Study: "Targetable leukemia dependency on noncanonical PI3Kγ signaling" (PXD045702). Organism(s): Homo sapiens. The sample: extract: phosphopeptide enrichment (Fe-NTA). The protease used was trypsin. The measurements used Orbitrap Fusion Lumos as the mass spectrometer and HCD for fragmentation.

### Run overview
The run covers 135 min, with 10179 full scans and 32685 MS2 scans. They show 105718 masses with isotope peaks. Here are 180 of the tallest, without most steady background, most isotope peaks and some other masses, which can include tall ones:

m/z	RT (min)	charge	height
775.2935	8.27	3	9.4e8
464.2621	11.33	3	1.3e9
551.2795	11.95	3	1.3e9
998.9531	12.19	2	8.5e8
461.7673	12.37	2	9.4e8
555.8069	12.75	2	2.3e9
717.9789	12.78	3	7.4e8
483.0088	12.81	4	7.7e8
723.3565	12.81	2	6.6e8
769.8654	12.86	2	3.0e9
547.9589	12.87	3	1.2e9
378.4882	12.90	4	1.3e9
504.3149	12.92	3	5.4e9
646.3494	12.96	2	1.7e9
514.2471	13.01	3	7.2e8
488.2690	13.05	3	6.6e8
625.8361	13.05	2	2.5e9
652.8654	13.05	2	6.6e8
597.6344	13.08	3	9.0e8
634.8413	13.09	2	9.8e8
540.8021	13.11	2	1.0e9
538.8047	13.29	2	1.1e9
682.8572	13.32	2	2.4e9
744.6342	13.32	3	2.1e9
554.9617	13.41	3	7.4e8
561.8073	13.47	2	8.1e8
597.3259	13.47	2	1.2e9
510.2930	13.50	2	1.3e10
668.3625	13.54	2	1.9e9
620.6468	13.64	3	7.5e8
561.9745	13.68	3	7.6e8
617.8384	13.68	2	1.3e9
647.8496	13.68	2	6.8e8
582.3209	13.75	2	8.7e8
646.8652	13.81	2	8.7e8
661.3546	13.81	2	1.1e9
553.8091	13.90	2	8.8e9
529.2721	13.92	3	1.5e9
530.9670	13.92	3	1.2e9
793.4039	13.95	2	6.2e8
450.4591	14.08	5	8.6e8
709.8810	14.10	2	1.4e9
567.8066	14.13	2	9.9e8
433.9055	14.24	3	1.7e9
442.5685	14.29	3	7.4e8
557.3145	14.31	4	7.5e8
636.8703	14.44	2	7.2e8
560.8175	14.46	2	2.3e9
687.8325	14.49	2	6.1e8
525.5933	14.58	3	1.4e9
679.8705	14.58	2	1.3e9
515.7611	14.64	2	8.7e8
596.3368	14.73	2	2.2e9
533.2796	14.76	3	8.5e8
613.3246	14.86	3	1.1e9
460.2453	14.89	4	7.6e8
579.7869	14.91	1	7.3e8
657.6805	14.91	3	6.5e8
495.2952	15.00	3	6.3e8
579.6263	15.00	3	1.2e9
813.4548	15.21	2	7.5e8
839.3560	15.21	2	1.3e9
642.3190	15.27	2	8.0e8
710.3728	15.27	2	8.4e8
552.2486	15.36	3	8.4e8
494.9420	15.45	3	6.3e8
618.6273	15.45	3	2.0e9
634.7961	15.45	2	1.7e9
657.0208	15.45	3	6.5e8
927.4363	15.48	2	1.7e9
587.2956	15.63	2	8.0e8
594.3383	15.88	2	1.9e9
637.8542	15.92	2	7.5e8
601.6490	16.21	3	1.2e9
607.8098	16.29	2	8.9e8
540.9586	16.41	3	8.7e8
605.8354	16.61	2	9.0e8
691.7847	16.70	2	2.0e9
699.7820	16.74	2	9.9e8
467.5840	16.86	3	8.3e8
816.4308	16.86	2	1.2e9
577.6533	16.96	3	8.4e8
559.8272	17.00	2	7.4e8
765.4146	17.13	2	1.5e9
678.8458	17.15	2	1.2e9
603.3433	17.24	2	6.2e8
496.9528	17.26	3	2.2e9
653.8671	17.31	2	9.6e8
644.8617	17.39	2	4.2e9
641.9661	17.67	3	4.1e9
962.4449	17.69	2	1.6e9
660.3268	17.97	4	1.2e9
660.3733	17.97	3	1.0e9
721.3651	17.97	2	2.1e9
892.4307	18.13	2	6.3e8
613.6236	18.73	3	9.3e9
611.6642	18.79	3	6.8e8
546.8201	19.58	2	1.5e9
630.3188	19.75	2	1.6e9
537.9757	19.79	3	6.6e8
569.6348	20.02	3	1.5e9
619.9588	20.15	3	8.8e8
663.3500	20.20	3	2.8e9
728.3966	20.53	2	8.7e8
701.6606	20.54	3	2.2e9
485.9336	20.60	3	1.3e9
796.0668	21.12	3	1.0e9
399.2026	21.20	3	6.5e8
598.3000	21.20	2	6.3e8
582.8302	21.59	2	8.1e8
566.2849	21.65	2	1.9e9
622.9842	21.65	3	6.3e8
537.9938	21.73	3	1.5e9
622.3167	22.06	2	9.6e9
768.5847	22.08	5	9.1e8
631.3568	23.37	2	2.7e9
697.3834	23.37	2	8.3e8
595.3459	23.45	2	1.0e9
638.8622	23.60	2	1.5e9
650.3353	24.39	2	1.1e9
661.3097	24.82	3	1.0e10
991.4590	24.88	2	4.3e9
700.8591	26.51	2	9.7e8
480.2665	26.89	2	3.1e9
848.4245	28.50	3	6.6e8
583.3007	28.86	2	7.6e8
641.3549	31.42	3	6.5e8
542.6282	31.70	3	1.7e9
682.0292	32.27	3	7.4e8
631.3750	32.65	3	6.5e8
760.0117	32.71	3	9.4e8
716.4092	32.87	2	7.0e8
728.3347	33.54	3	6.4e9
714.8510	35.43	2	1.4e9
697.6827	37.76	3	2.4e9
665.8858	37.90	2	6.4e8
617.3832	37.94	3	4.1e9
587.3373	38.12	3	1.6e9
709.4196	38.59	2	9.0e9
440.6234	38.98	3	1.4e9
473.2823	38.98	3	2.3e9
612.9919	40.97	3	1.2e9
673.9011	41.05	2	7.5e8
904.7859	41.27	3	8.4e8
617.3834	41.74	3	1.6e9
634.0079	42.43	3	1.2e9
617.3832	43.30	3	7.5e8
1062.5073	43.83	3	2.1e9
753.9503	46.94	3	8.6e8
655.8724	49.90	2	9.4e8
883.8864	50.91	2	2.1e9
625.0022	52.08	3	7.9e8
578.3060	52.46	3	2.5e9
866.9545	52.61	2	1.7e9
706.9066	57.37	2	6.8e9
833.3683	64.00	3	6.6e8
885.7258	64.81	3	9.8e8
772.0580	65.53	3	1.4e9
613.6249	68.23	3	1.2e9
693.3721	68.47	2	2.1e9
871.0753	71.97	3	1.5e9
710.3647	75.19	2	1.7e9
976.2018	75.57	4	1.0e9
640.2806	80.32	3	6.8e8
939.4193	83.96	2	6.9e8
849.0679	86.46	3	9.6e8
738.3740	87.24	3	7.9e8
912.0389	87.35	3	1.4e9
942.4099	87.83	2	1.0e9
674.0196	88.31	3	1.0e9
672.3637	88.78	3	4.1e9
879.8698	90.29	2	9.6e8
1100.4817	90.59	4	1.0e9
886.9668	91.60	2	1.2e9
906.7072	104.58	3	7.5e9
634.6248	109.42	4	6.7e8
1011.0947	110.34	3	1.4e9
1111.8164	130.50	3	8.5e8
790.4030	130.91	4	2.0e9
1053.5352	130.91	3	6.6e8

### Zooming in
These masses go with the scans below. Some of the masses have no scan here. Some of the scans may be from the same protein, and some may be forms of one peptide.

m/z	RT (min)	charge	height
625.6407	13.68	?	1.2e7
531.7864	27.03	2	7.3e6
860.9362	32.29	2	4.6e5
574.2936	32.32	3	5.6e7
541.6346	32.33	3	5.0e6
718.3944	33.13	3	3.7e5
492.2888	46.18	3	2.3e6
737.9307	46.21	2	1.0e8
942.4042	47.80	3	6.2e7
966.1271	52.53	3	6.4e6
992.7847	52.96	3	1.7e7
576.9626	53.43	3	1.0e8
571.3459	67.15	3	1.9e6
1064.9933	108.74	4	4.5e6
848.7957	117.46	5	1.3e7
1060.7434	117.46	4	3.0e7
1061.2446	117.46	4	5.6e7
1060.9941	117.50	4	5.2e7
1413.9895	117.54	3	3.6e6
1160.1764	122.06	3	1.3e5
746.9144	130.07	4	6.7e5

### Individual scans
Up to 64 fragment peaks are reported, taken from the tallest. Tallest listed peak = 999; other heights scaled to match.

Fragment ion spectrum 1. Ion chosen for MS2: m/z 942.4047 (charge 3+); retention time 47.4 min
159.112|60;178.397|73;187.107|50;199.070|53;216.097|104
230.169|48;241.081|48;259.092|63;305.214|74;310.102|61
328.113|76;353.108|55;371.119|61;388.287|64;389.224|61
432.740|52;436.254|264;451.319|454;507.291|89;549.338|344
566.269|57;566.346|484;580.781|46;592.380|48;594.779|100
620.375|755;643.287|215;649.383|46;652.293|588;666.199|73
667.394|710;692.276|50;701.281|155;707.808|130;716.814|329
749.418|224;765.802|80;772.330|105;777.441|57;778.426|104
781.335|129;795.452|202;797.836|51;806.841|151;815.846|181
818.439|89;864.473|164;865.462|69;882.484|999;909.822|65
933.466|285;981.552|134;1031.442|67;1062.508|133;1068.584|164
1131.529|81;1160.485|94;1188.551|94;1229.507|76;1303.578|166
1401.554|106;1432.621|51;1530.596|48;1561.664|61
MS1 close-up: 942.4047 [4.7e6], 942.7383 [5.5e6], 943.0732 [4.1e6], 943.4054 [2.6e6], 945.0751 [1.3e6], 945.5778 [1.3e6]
Putative peptide: (tmtpro)-MLAES(ph)DES(ph)GDEESVSQTDK(tmtpro)
Confidence: very strong, 99%
Peaks accounted for:
  159.112 internal SV-CO
  187.107 internal SV
  216.097 internal SQ
  241.081 internal EE-H2O
  259.092 internal EE
  305.214 whole tag
  389.224 y4-H2O(2+)
  432.740 y5-H2O(2+)
  436.254 b1
  451.319 y1
  549.338 b2
  566.346 y2
  592.380 a3
  620.375 b3
  649.383 y3-H2O
  667.394 y3
  749.418 b4
  777.441 y4-H2O
  778.426 y4-NH3
  795.452 y4
  818.439 b5-H3PO4
  864.473 y5-H2O
  865.462 y5-NH3
  882.484 y5
  933.466 b6-H3PO4
  981.552 y6
  1031.442 b6
  1062.508 b7-H3PO4
  1068.584 y7
  1160.485 b7
  1229.507 b8-H3PO4
  1401.554 b10-H3PO4
  1530.596 b11-H3PO4

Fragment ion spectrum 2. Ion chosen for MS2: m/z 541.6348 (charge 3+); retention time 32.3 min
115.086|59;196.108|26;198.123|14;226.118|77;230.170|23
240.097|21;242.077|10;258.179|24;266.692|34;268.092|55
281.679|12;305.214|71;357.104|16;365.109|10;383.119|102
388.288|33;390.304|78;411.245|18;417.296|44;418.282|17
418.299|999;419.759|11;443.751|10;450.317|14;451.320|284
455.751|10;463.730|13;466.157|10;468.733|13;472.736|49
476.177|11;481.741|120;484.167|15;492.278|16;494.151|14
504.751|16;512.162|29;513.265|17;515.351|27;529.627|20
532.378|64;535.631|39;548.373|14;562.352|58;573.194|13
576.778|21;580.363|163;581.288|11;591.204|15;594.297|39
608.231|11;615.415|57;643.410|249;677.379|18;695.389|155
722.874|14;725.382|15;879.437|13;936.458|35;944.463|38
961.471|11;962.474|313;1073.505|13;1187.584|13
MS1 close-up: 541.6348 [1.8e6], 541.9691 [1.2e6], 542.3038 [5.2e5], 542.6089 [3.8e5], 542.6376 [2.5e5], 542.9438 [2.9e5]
Putative peptide: no reliable match

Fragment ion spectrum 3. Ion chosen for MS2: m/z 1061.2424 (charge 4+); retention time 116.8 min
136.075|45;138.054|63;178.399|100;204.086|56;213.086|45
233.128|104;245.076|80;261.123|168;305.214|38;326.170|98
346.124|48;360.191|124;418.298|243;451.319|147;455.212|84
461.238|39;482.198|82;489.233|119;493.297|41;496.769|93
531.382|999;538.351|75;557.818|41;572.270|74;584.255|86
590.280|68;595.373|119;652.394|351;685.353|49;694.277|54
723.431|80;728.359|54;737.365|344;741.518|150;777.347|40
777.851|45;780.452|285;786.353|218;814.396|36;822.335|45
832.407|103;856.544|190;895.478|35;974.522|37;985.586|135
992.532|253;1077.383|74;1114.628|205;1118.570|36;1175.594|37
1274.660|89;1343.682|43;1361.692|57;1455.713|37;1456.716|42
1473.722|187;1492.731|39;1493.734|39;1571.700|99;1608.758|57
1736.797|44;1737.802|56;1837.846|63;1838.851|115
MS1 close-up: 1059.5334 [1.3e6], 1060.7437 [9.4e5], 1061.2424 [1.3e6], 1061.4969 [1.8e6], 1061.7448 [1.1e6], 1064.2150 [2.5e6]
Putative peptide: (tmtpro)-LIPLDEEC(cam)SMDETPYVETLEPGGSGGS(ph)PDGAGGSK(tmtpro) picked at isotope +2
Confidence: strong, 95%
Peaks accounted for:
  136.075 immonium Y
  213.086 internal PD
  233.128 internal PY-CO
  245.076 internal DE
  261.123 internal PY
  305.214 whole tag
  326.170 internal PLD
  346.124 internal DET
  360.191 internal PYV
  418.298 b1
  451.319 y1
  455.212 internal PLDE
  461.238 internal TPYV
  489.233 internal PYVE
  496.769 y8(2+)
  531.382 b2
  538.351 y2
  584.255 internal PLDEE
  590.280 internal PYVET
  595.373 y3
  652.394 y4
  723.431 y5
  737.365 y15-H3PO4(2+)
  741.518 b4
  777.347 y15-H2O(2+)
  777.851 y15-H2O(2+) iso1
  780.452 y6
  786.353 y15(2+)
  856.544 b5
  895.478 y7
  974.522 y8-H2O
  985.586 b6
  992.532 y8
  1114.628 b7
  1118.570 y10-H3PO4
  1175.594 y11-H3PO4
  1274.660 b8
  1343.682 b9-H2O
  1361.692 b9
  1473.722 y15-H3PO4
  1492.731 b10
  1493.734 b10 iso1
  1571.700 y15
  1736.797 b12
  1737.802 b12 iso1
  1837.846 b13
  1838.851 b13 iso1

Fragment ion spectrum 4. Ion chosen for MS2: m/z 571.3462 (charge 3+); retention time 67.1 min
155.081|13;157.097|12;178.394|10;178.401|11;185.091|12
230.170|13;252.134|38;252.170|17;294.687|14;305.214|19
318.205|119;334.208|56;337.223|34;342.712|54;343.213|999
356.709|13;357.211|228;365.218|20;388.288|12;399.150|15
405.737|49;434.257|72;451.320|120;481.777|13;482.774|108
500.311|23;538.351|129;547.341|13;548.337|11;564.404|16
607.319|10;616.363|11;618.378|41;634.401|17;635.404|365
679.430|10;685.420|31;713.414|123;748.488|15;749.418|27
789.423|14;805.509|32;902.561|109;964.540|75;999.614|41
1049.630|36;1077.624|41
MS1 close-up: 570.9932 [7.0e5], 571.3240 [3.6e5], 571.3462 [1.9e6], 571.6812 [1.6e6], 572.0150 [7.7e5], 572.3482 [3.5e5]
Putative peptide: (tmtpro)-ELS(-h2o)PPPGLPSK(tmtpro)
Confidence: strong, 85%
Peaks accounted for:
  155.081 internal PG
  157.097 internal PS-CO
  185.091 internal PS
  252.134 internal PPG
  305.214 whole tag
  318.205 y3(2+)
  365.218 internal PPGL
  434.257 b1
  451.320 y1
  500.311 y7(2+)
  538.351 y2
  547.341 b2
  616.363 b3
  618.378 y3-NH3
  635.404 y3
  685.420 a4
  713.414 b4
  748.488 y4
  805.509 y5
  902.561 y6
  964.540 b7
  999.614 y7
  1049.630 a8
  1077.624 b8

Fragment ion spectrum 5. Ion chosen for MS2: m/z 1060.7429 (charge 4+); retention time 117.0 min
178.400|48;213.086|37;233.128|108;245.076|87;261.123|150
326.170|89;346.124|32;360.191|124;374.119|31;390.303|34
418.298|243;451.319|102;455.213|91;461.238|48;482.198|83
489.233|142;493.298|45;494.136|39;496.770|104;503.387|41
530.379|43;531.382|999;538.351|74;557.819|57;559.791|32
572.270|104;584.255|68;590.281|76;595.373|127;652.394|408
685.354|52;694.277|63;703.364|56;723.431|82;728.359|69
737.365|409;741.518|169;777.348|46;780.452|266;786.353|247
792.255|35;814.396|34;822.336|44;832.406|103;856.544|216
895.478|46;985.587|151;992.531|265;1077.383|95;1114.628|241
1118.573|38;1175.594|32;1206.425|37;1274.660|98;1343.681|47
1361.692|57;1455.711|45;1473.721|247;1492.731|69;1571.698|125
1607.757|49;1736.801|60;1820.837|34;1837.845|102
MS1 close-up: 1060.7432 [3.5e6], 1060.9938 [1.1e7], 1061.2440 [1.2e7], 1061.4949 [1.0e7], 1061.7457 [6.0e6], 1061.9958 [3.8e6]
Putative peptide: (tmtpro)-LIPLDEEC(cam)SMDETPYVETLEPGGSGGS(ph)PDGAGGSK(tmtpro)
Confidence: very strong, 98%
Peaks accounted for:
  213.086 internal PD
  233.128 internal PY-CO
  245.076 internal DE
  261.123 internal PY
  326.170 internal PLD
  346.124 internal DET
  360.191 internal PYV
  374.119 internal DEE
  390.303 a1
  418.298 b1
  451.319 y1
  455.213 internal PLDE
  461.238 internal TPYV
  489.233 internal PYVE
  494.136 internal C(cam)SMD
  496.770 y8(2+)
  503.387 a2
  531.382 b2
  538.351 y2
  559.791 y10-H3PO4(2+)
  584.255 internal PLDEE
  590.281 internal PYVET
  595.373 y3
  652.394 y4
  703.364 internal PYVETL
  723.431 y5
  737.365 y15-H3PO4(2+)
  741.518 b4
  777.348 y15-H2O(2+)
  780.452 y6
  786.353 y15(2+)
  856.544 b5
  895.478 y7
  985.587 b6
  992.531 y8
  1114.628 b7
  1118.573 y10-H3PO4
  1175.594 y11-H3PO4
  1274.660 b8
  1343.681 b9-H2O
  1361.692 b9
  1473.721 y15-H3PO4
  1492.731 b10
  1571.698 y15
  1607.757 b11
  1736.801 b12
  1837.845 b13

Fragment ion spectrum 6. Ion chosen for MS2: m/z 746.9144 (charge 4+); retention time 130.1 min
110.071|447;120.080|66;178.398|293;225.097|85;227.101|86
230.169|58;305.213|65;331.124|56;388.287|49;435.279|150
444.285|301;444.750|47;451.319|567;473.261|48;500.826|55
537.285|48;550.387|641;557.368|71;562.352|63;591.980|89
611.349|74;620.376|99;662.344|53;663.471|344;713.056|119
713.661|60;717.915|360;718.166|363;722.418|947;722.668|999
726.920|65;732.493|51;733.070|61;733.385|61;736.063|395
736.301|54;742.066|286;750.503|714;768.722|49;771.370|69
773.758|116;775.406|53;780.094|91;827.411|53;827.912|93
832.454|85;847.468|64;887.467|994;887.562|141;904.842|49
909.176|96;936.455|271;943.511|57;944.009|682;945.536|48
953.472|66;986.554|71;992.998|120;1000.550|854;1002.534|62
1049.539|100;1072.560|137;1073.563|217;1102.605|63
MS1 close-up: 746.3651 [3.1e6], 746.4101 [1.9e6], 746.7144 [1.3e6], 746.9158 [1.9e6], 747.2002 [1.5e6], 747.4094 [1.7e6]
Putative peptide: (tmtpro)-AQS(ph)LLSTDREASIDILHSIVK(tmtpro)
Confidence: weak, 55%
Close rivals: (tmtpro)-AQSLLS(ph)TDREASIDILHSIVK(tmtpro) [very weak, 20%]; (tmtpro)-AQSLLST(ph)DREASIDILHSIVK(tmtpro) [very weak, 5%]; (tmtpro)-AQSLLSTDREAS(ph)IDILHSIVK(tmtpro) [very weak, 5%]
The doubt is over which residue is modified.
Fragments explained for the leading candidate:
  110.071 immonium H
  225.097 internal HS
  305.213 whole tag
  435.279 y5-H2O(2+)
  444.285 y5(2+)
  451.319 y1
  500.826 y6(2+)
  550.387 y2
  557.368 y7(2+)
  663.471 y3
  722.418 p-H3PO4(4+)
  722.668 p-H3PO4(4+) iso1
  732.493 y4-H2O
  750.503 y4
  887.467 b14-H3PO4(2+)
  887.562 y5
  936.455 b14(2+)
  944.009 b15-H3PO4(2+)
  992.998 b15(2+)
  1000.550 b16-H3PO4(2+)
  1049.539 b16(2+)
  1102.605 b8-H3PO4

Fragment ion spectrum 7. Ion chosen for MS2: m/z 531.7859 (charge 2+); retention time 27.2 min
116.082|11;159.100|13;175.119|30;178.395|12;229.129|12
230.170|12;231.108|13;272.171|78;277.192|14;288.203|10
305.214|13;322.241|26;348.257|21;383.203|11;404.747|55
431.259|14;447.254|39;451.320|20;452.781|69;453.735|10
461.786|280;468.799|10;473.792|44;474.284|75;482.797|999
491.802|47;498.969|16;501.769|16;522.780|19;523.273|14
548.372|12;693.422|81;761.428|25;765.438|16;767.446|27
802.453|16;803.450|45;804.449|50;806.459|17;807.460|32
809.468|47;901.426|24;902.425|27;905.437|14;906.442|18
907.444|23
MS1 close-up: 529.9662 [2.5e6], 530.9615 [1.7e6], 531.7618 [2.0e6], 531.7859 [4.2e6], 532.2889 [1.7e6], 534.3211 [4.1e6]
Putative peptide: unknown

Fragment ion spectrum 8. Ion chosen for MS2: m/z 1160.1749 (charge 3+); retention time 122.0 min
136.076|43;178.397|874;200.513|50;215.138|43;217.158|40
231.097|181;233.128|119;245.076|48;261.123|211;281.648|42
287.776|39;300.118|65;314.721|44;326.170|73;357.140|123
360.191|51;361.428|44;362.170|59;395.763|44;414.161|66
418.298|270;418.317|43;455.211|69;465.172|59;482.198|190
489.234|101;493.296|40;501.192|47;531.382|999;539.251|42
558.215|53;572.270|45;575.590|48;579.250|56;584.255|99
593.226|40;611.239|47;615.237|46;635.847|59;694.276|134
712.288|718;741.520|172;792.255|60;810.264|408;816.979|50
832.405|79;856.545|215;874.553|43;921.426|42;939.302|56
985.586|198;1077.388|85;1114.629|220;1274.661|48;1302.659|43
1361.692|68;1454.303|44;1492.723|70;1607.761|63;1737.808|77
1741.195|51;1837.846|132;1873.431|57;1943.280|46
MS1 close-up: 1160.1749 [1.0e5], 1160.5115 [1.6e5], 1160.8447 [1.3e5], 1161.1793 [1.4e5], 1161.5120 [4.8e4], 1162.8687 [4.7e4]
Relative to scan 5, the neutral mass is about 761.44 Da lighter. Recurring here: that scan's b5, b6, b7, b8, b9, b10, b11 and b13. Shifted by that mass: scan 5's y8 to 231.097 (y2 here), y15 to 810.264 (y9 here).
Putative peptide: (tmtpro)-LIPLDEEC(cam)SMDETPYVETLEPGGSGGS(ph)PD
Confidence: very strong, 98%
Peaks accounted for:
  136.076 immonium Y
  215.138 internal TL
  231.097 y2
  233.128 internal PY-CO
  245.076 internal DE
  261.123 internal PY
  300.118 y3-H3PO4
  326.170 internal PLD
  357.140 y4-H3PO4
  360.191 internal PYV
  362.170 internal TPY
  414.161 y5-H3PO4
  418.298 b1
  455.211 internal PLDE
  489.234 internal PYVE
  501.192 y6-H3PO4
  531.382 b2
  558.215 y7-H3PO4
  584.255 internal PLDEE
  615.237 y8-H3PO4
  712.288 y9-H3PO4
  741.520 b4
  792.255 y9-H2O
  810.264 y9
  856.545 b5
  939.302 y10
  985.586 b6
  1114.629 b7
  1274.661 b8
  1361.692 b9
  1492.723 b10
  1607.761 b11
  1837.846 b13

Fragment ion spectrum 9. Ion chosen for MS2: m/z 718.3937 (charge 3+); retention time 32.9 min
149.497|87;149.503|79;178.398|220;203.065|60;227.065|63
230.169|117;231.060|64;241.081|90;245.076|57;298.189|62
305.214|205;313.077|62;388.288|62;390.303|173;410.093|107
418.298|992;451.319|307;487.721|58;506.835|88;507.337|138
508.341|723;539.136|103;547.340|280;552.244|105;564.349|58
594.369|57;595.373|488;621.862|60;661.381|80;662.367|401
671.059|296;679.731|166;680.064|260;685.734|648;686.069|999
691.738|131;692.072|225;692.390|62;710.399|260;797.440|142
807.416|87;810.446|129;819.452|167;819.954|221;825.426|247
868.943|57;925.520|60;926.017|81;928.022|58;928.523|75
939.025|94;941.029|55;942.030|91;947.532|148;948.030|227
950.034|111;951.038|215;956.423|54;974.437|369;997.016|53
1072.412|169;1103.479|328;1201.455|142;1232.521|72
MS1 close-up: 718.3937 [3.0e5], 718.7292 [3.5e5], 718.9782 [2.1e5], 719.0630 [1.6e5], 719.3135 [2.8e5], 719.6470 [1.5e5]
Putative peptide: (tmtpro)-LPQTS(ph)DDEK(tmtpro)K(tmtpro)
Confidence: moderate, 65%
Close rivals: (tmtpro)-LPQT(ph)SDDEK(tmtpro)K(tmtpro) [very weak, 35%]
The doubt is over which residue is modified.
Fragments explained for the leading candidate:
  305.214 whole tag
  390.303 a1
  418.298 b1
  451.319 y1
  506.835 y3(2+)
  564.349 y4(2+)
  621.862 y5(2+)
  685.734 p-H3PO4(3+)
  686.069 p-H3PO4(3+) iso1
  819.452 y9-H3PO4(2+)
  819.954 y9-H3PO4(2+) iso1

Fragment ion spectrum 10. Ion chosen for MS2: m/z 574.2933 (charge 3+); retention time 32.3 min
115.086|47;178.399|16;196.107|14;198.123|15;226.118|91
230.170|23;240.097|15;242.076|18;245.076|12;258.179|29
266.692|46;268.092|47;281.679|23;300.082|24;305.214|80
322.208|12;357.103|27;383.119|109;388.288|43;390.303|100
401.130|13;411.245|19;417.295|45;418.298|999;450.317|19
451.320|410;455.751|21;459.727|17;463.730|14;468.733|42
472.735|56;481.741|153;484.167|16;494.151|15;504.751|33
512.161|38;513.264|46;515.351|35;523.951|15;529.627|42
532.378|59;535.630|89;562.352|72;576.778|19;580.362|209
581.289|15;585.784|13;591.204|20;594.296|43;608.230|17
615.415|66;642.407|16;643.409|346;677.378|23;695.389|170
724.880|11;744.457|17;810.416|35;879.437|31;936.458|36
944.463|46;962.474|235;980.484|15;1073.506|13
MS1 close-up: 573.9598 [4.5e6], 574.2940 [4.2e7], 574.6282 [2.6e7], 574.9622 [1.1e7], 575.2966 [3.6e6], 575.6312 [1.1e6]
Putative peptide: (tmtpro)-LPQTS(ph)DDEK(tmtpro)
Confidence: very strong, 98%
Peaks accounted for:
  198.123 internal PQ-CO
  226.118 internal PQ
  245.076 internal DE
  281.679 y2-H2O(2+)
  305.214 whole tag
  390.303 a1
  418.298 b1
  451.320 y1
  515.351 b2
  562.352 y2-H2O
  580.362 y2
  615.415 a3
  643.409 b3
  677.378 y3-H2O
  695.389 y3
  744.457 b4
  810.416 y4
  879.437 y5-H3PO4
  980.484 y6-H3PO4

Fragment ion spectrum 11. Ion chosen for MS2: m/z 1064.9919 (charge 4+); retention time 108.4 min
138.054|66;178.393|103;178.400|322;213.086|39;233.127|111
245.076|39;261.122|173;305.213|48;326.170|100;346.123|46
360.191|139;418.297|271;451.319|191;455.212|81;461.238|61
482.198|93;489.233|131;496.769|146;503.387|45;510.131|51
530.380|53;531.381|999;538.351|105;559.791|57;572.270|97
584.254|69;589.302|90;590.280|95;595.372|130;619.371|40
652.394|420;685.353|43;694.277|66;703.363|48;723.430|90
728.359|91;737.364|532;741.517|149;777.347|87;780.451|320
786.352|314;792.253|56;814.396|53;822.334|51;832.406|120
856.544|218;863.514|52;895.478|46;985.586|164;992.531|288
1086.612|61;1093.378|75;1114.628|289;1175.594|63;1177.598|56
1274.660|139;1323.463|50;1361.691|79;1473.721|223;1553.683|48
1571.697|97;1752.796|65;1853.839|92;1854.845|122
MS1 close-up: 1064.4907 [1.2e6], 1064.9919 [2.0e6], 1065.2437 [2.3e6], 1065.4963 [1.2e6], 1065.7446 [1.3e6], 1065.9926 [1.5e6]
Putative peptide: (tmtpro)-LIPLDEEC(cam)SM(ox)DETPYVETLEPGGSGGS(ph)PDGAGGSK(tmtpro) picked at isotope +1
Confidence: very strong, 98%
Peaks accounted for:
  213.086 internal PD
  233.127 internal PY-CO
  245.076 internal DE
  261.122 internal PY
  305.213 whole tag
  326.170 internal PLD
  346.123 internal DET
  360.191 internal PYV
  418.297 b1
  451.319 y1
  455.212 internal PLDE
  461.238 internal TPYV
  489.233 internal PYVE
  496.769 y8(2+)
  503.387 a2
  510.131 internal C(cam)SM(ox)D
  531.381 b2
  538.351 y2
  559.791 y10-H3PO4(2+)
  584.254 internal PLDEE
  590.280 internal PYVET
  595.372 y3
  652.394 y4
  703.363 internal PYVETL
  723.430 y5
  737.364 y15-H3PO4(2+)
  741.517 b4
  777.347 y15-H2O(2+)
  780.451 y6
  786.352 y15(2+)
  856.544 b5
  895.478 y7
  985.586 b6
  992.531 y8
  1114.628 b7
  1175.594 y11-H3PO4
  1274.660 b8
  1361.691 b9
  1473.721 y15-H3PO4
  1553.683 y15-H2O
  1571.697 y15
  1752.796 b12
  1853.839 b13
  1854.845 b13 iso1

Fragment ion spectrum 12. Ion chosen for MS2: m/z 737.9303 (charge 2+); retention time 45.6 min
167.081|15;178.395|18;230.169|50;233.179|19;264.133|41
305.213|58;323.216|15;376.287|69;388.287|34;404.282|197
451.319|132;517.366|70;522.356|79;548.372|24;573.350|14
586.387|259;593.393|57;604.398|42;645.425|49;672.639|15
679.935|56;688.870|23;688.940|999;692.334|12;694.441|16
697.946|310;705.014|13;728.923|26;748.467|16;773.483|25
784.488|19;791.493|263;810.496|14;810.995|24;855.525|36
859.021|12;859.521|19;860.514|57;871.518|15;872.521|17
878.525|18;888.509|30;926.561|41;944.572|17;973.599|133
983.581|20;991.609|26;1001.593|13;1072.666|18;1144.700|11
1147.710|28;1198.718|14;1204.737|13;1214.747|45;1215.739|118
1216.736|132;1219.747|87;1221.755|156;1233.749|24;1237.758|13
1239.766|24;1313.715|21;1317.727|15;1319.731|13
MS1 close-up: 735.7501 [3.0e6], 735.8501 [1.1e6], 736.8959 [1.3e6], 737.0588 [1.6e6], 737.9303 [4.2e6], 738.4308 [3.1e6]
Putative peptide: (tmtpro)-VLS(ph)PTAAK(tmtpro)
Confidence: very strong, 99%
Peaks accounted for:
  305.213 whole tag
  376.287 a1
  404.282 b1
  451.319 y1
  517.366 b2
  522.356 y2
  586.387 b3-H3PO4
  593.393 y3
  688.940 p-H3PO4(2+)
  694.441 y4
  728.923 p-H2O(2+)
  773.483 y5-H2O
  784.488 b5-H3PO4
  791.493 y5
  855.525 b6-H3PO4
  860.514 y6-H3PO4
  926.561 b7-H3PO4
  973.599 y7-H3PO4

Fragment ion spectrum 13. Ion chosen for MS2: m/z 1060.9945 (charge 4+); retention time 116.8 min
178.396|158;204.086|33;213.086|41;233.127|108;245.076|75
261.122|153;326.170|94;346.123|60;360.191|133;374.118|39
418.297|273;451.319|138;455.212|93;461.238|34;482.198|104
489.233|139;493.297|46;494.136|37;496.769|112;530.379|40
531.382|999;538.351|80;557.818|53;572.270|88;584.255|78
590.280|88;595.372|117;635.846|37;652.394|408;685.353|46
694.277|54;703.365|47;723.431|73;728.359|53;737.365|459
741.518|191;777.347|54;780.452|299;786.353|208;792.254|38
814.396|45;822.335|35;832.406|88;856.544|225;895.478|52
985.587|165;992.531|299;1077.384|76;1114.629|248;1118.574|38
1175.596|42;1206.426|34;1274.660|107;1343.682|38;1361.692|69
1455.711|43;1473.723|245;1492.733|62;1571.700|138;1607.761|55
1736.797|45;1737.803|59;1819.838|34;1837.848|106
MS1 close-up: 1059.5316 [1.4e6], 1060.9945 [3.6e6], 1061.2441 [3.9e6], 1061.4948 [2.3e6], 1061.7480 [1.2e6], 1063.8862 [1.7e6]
Putative peptide: (tmtpro)-LIPLDEEC(cam)SMDETPYVETLEPGGSGGS(ph)PDGAGGSK(tmtpro) picked at isotope +1
Confidence: strong, 95%
Peaks accounted for:
  213.086 internal PD
  233.127 internal PY-CO
  245.076 internal DE
  261.122 internal PY
  326.170 internal PLD
  346.123 internal DET
  360.191 internal PYV
  374.118 internal DEE
  418.297 b1
  451.319 y1
  455.212 internal PLDE
  461.238 internal TPYV
  489.233 internal PYVE
  494.136 internal C(cam)SMD
  496.769 y8(2+)
  531.382 b2
  538.351 y2
  584.255 internal PLDEE
  590.280 internal PYVET
  595.372 y3
  652.394 y4
  703.365 internal PYVETL
  723.431 y5
  737.365 y15-H3PO4(2+)
  741.518 b4
  777.347 y15-H2O(2+)
  780.452 y6
  786.353 y15(2+)
  856.544 b5
  895.478 y7
  985.587 b6
  992.531 y8
  1114.629 b7
  1118.574 y10-H3PO4
  1175.596 y11-H3PO4
  1274.660 b8
  1343.682 b9-H2O
  1361.692 b9
  1473.723 y15-H3PO4
  1492.733 b10
  1571.700 y15
  1607.761 b11
  1736.797 b12
  1737.803 b12 iso1
  1819.838 b13-H2O
  1837.848 b13

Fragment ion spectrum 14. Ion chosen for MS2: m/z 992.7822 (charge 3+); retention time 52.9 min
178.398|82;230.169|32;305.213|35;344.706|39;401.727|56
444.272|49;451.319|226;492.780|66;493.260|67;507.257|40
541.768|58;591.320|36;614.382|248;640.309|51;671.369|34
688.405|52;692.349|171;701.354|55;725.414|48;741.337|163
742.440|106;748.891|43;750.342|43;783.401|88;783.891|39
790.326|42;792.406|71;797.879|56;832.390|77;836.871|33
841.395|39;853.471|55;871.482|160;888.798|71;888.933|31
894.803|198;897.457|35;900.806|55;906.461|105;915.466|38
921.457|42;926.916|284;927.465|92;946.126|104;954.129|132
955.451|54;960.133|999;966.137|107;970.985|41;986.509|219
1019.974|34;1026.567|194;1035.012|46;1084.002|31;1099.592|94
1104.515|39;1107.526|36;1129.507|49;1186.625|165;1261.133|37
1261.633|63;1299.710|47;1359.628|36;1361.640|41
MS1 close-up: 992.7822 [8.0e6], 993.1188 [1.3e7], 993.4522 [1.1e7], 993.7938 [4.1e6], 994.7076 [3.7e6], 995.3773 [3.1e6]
Putative peptide: (tmtpro)-RTGS(ph)NIS(ph)GAS(ph)SDISLDEQYK(tmtpro)
Confidence: weak, 40%
Close rivals: (tmtpro)-RTGS(ph)NIS(ph)GASS(ph)DISLDEQYK(tmtpro) [very weak, 35%]; (tmtpro)-RT(ph)GSNIS(ph)GAS(ph)SDISLDEQYK(tmtpro) [very weak, 10%]; (tmtpro)-RT(ph)GSNIS(ph)GASS(ph)DISLDEQYK(tmtpro) [very weak, 10%]
The doubt is over which residue is modified.
Fragments explained for the leading candidate:
  305.213 whole tag
  344.706 b4-H3PO4(2+)
  401.727 b5-H3PO4(2+)
  451.319 y1
  507.257 b6(2+)
  541.768 b7-H3PO4(2+)
  614.382 y2
  688.405 b4-H3PO4
  725.414 y3-NH3
  742.440 y3
  790.326 b12-H3PO4(2+)
  853.471 y4-H2O
  871.482 y4
  986.509 y5
  1099.592 y6
  1186.625 y7
  1299.710 y8

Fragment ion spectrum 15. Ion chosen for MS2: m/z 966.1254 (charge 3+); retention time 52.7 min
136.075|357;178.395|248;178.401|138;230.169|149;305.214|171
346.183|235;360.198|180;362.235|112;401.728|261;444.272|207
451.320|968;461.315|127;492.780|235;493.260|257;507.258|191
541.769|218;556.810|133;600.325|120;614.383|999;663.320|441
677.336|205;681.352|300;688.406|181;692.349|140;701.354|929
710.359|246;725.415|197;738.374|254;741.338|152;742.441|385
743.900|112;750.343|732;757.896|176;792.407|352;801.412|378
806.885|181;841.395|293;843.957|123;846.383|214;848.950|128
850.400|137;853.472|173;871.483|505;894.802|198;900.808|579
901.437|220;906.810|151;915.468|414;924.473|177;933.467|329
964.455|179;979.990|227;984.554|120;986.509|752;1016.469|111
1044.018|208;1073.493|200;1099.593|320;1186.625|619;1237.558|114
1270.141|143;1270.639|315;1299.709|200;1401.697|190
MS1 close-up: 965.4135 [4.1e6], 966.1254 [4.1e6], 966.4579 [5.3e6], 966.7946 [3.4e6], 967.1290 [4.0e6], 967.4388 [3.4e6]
Putative peptide: (tmtpro)-RTGS(ph)NIS(ph)GASSDISLDEQYK(tmtpro)
Confidence: moderate, 70%
Close rivals: (tmtpro)-RT(ph)GSNIS(ph)GASSDISLDEQYK(tmtpro) [very weak, 15%]
The doubt is over which residue is modified.
Fragments explained for the leading candidate:
  136.075 immonium Y
  305.214 whole tag
  401.728 b5-H3PO4(2+)
  451.320 y1
  461.315 b1
  507.258 b6(2+)
  541.769 b7-H3PO4(2+)
  614.383 y2
  688.406 b4-H3PO4
  725.415 y3-NH3
  742.441 y3
  750.343 b12-H3PO4(2+)
  806.885 b13-H3PO4(2+)
  850.400 b14-H3PO4(2+)
  853.472 y4-H2O
  871.483 y4
  933.467 p-H3PO4(3+)
  964.455 b16-H3PO4(2+)
  986.509 y5
  1099.593 y6
  1186.625 y7
  1299.709 y8

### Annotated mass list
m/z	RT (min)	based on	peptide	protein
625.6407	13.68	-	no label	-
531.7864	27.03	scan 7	no label	-
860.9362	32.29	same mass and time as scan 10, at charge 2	(tmtpro)-LPQTS(ph)DDEK(tmtpro)	SLIRP
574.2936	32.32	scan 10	(tmtpro)-LPQTS(ph)DDEK(tmtpro)	SLIRP
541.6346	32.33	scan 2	no label	-
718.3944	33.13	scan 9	(tmtpro)-LPQTS(ph)DDEK(tmtpro)K(tmtpro) (site uncertain)	SLIRP
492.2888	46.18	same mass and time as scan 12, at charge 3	(tmtpro)-VLS(ph)PTAAK(tmtpro)	PPP1R10
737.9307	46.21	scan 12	(tmtpro)-VLS(ph)PTAAK(tmtpro)	PPP1R10
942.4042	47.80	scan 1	(tmtpro)-MLAES(ph)DES(ph)GDEESVSQTDK(tmtpro)	OSBP
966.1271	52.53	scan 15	(tmtpro)-RTGS(ph)NIS(ph)GASSDISLDEQYK(tmtpro) (site uncertain)	OSBP
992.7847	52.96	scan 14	(tmtpro)-RTGS(ph)NIS(ph)GAS(ph)SDISLDEQYK(tmtpro) (site uncertain)	OSBP
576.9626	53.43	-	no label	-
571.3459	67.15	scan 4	(tmtpro)-ELS(-h2o)PPPGLPSK(tmtpro)	KIF21A
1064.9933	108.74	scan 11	(tmtpro)-LIPLDEEC(cam)SM(ox)DETPYVETLEPGGSGGS(ph)PDGAGGSK(tmtpro) picked at isotope +1	PPP1R10
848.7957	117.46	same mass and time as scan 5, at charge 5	(tmtpro)-LIPLDEEC(cam)SMDETPYVETLEPGGSGGS(ph)PDGAGGSK(tmtpro)	PPP1R10
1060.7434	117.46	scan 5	(tmtpro)-LIPLDEEC(cam)SMDETPYVETLEPGGSGGS(ph)PDGAGGSK(tmtpro)	PPP1R10
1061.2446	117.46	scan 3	(tmtpro)-LIPLDEEC(cam)SMDETPYVETLEPGGSGGS(ph)PDGAGGSK(tmtpro) picked at isotope +2	PPP1R10
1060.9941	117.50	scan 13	(tmtpro)-LIPLDEEC(cam)SMDETPYVETLEPGGSGGS(ph)PDGAGGSK(tmtpro) picked at isotope +1	PPP1R10
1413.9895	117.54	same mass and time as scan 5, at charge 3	(tmtpro)-LIPLDEEC(cam)SMDETPYVETLEPGGSGGS(ph)PDGAGGSK(tmtpro)	PPP1R10
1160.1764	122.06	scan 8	(tmtpro)-LIPLDEEC(cam)SMDETPYVETLEPGGSGGS(ph)PD	PPP1R10
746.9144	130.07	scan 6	(tmtpro)-AQS(ph)LLSTDREASIDILHSIVK(tmtpro) (site uncertain)	PSMD11

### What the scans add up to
- Scans 1, 14 and 15: 2 peptides of Oxysterol-binding protein 1 (OSBP, P22059). These scans cover residues 186-204 and 376-395 of its 807 residues.
- Scans 3, 5, 8, 11, 12 and 13: 3 peptides of Serine/threonine-protein phosphatase 1 regulatory subunit 10 (PPP1R10, Q96QC0). These scans cover residues 311-318 and 519-553 of its 940 residues.
- Scans 9 and 10: 2 peptides of SRA stem-loop-interacting RNA-binding protein, mitochondrial (SLIRP, Q9GZT3). These scans cover residues 98-107 of its 109 residues.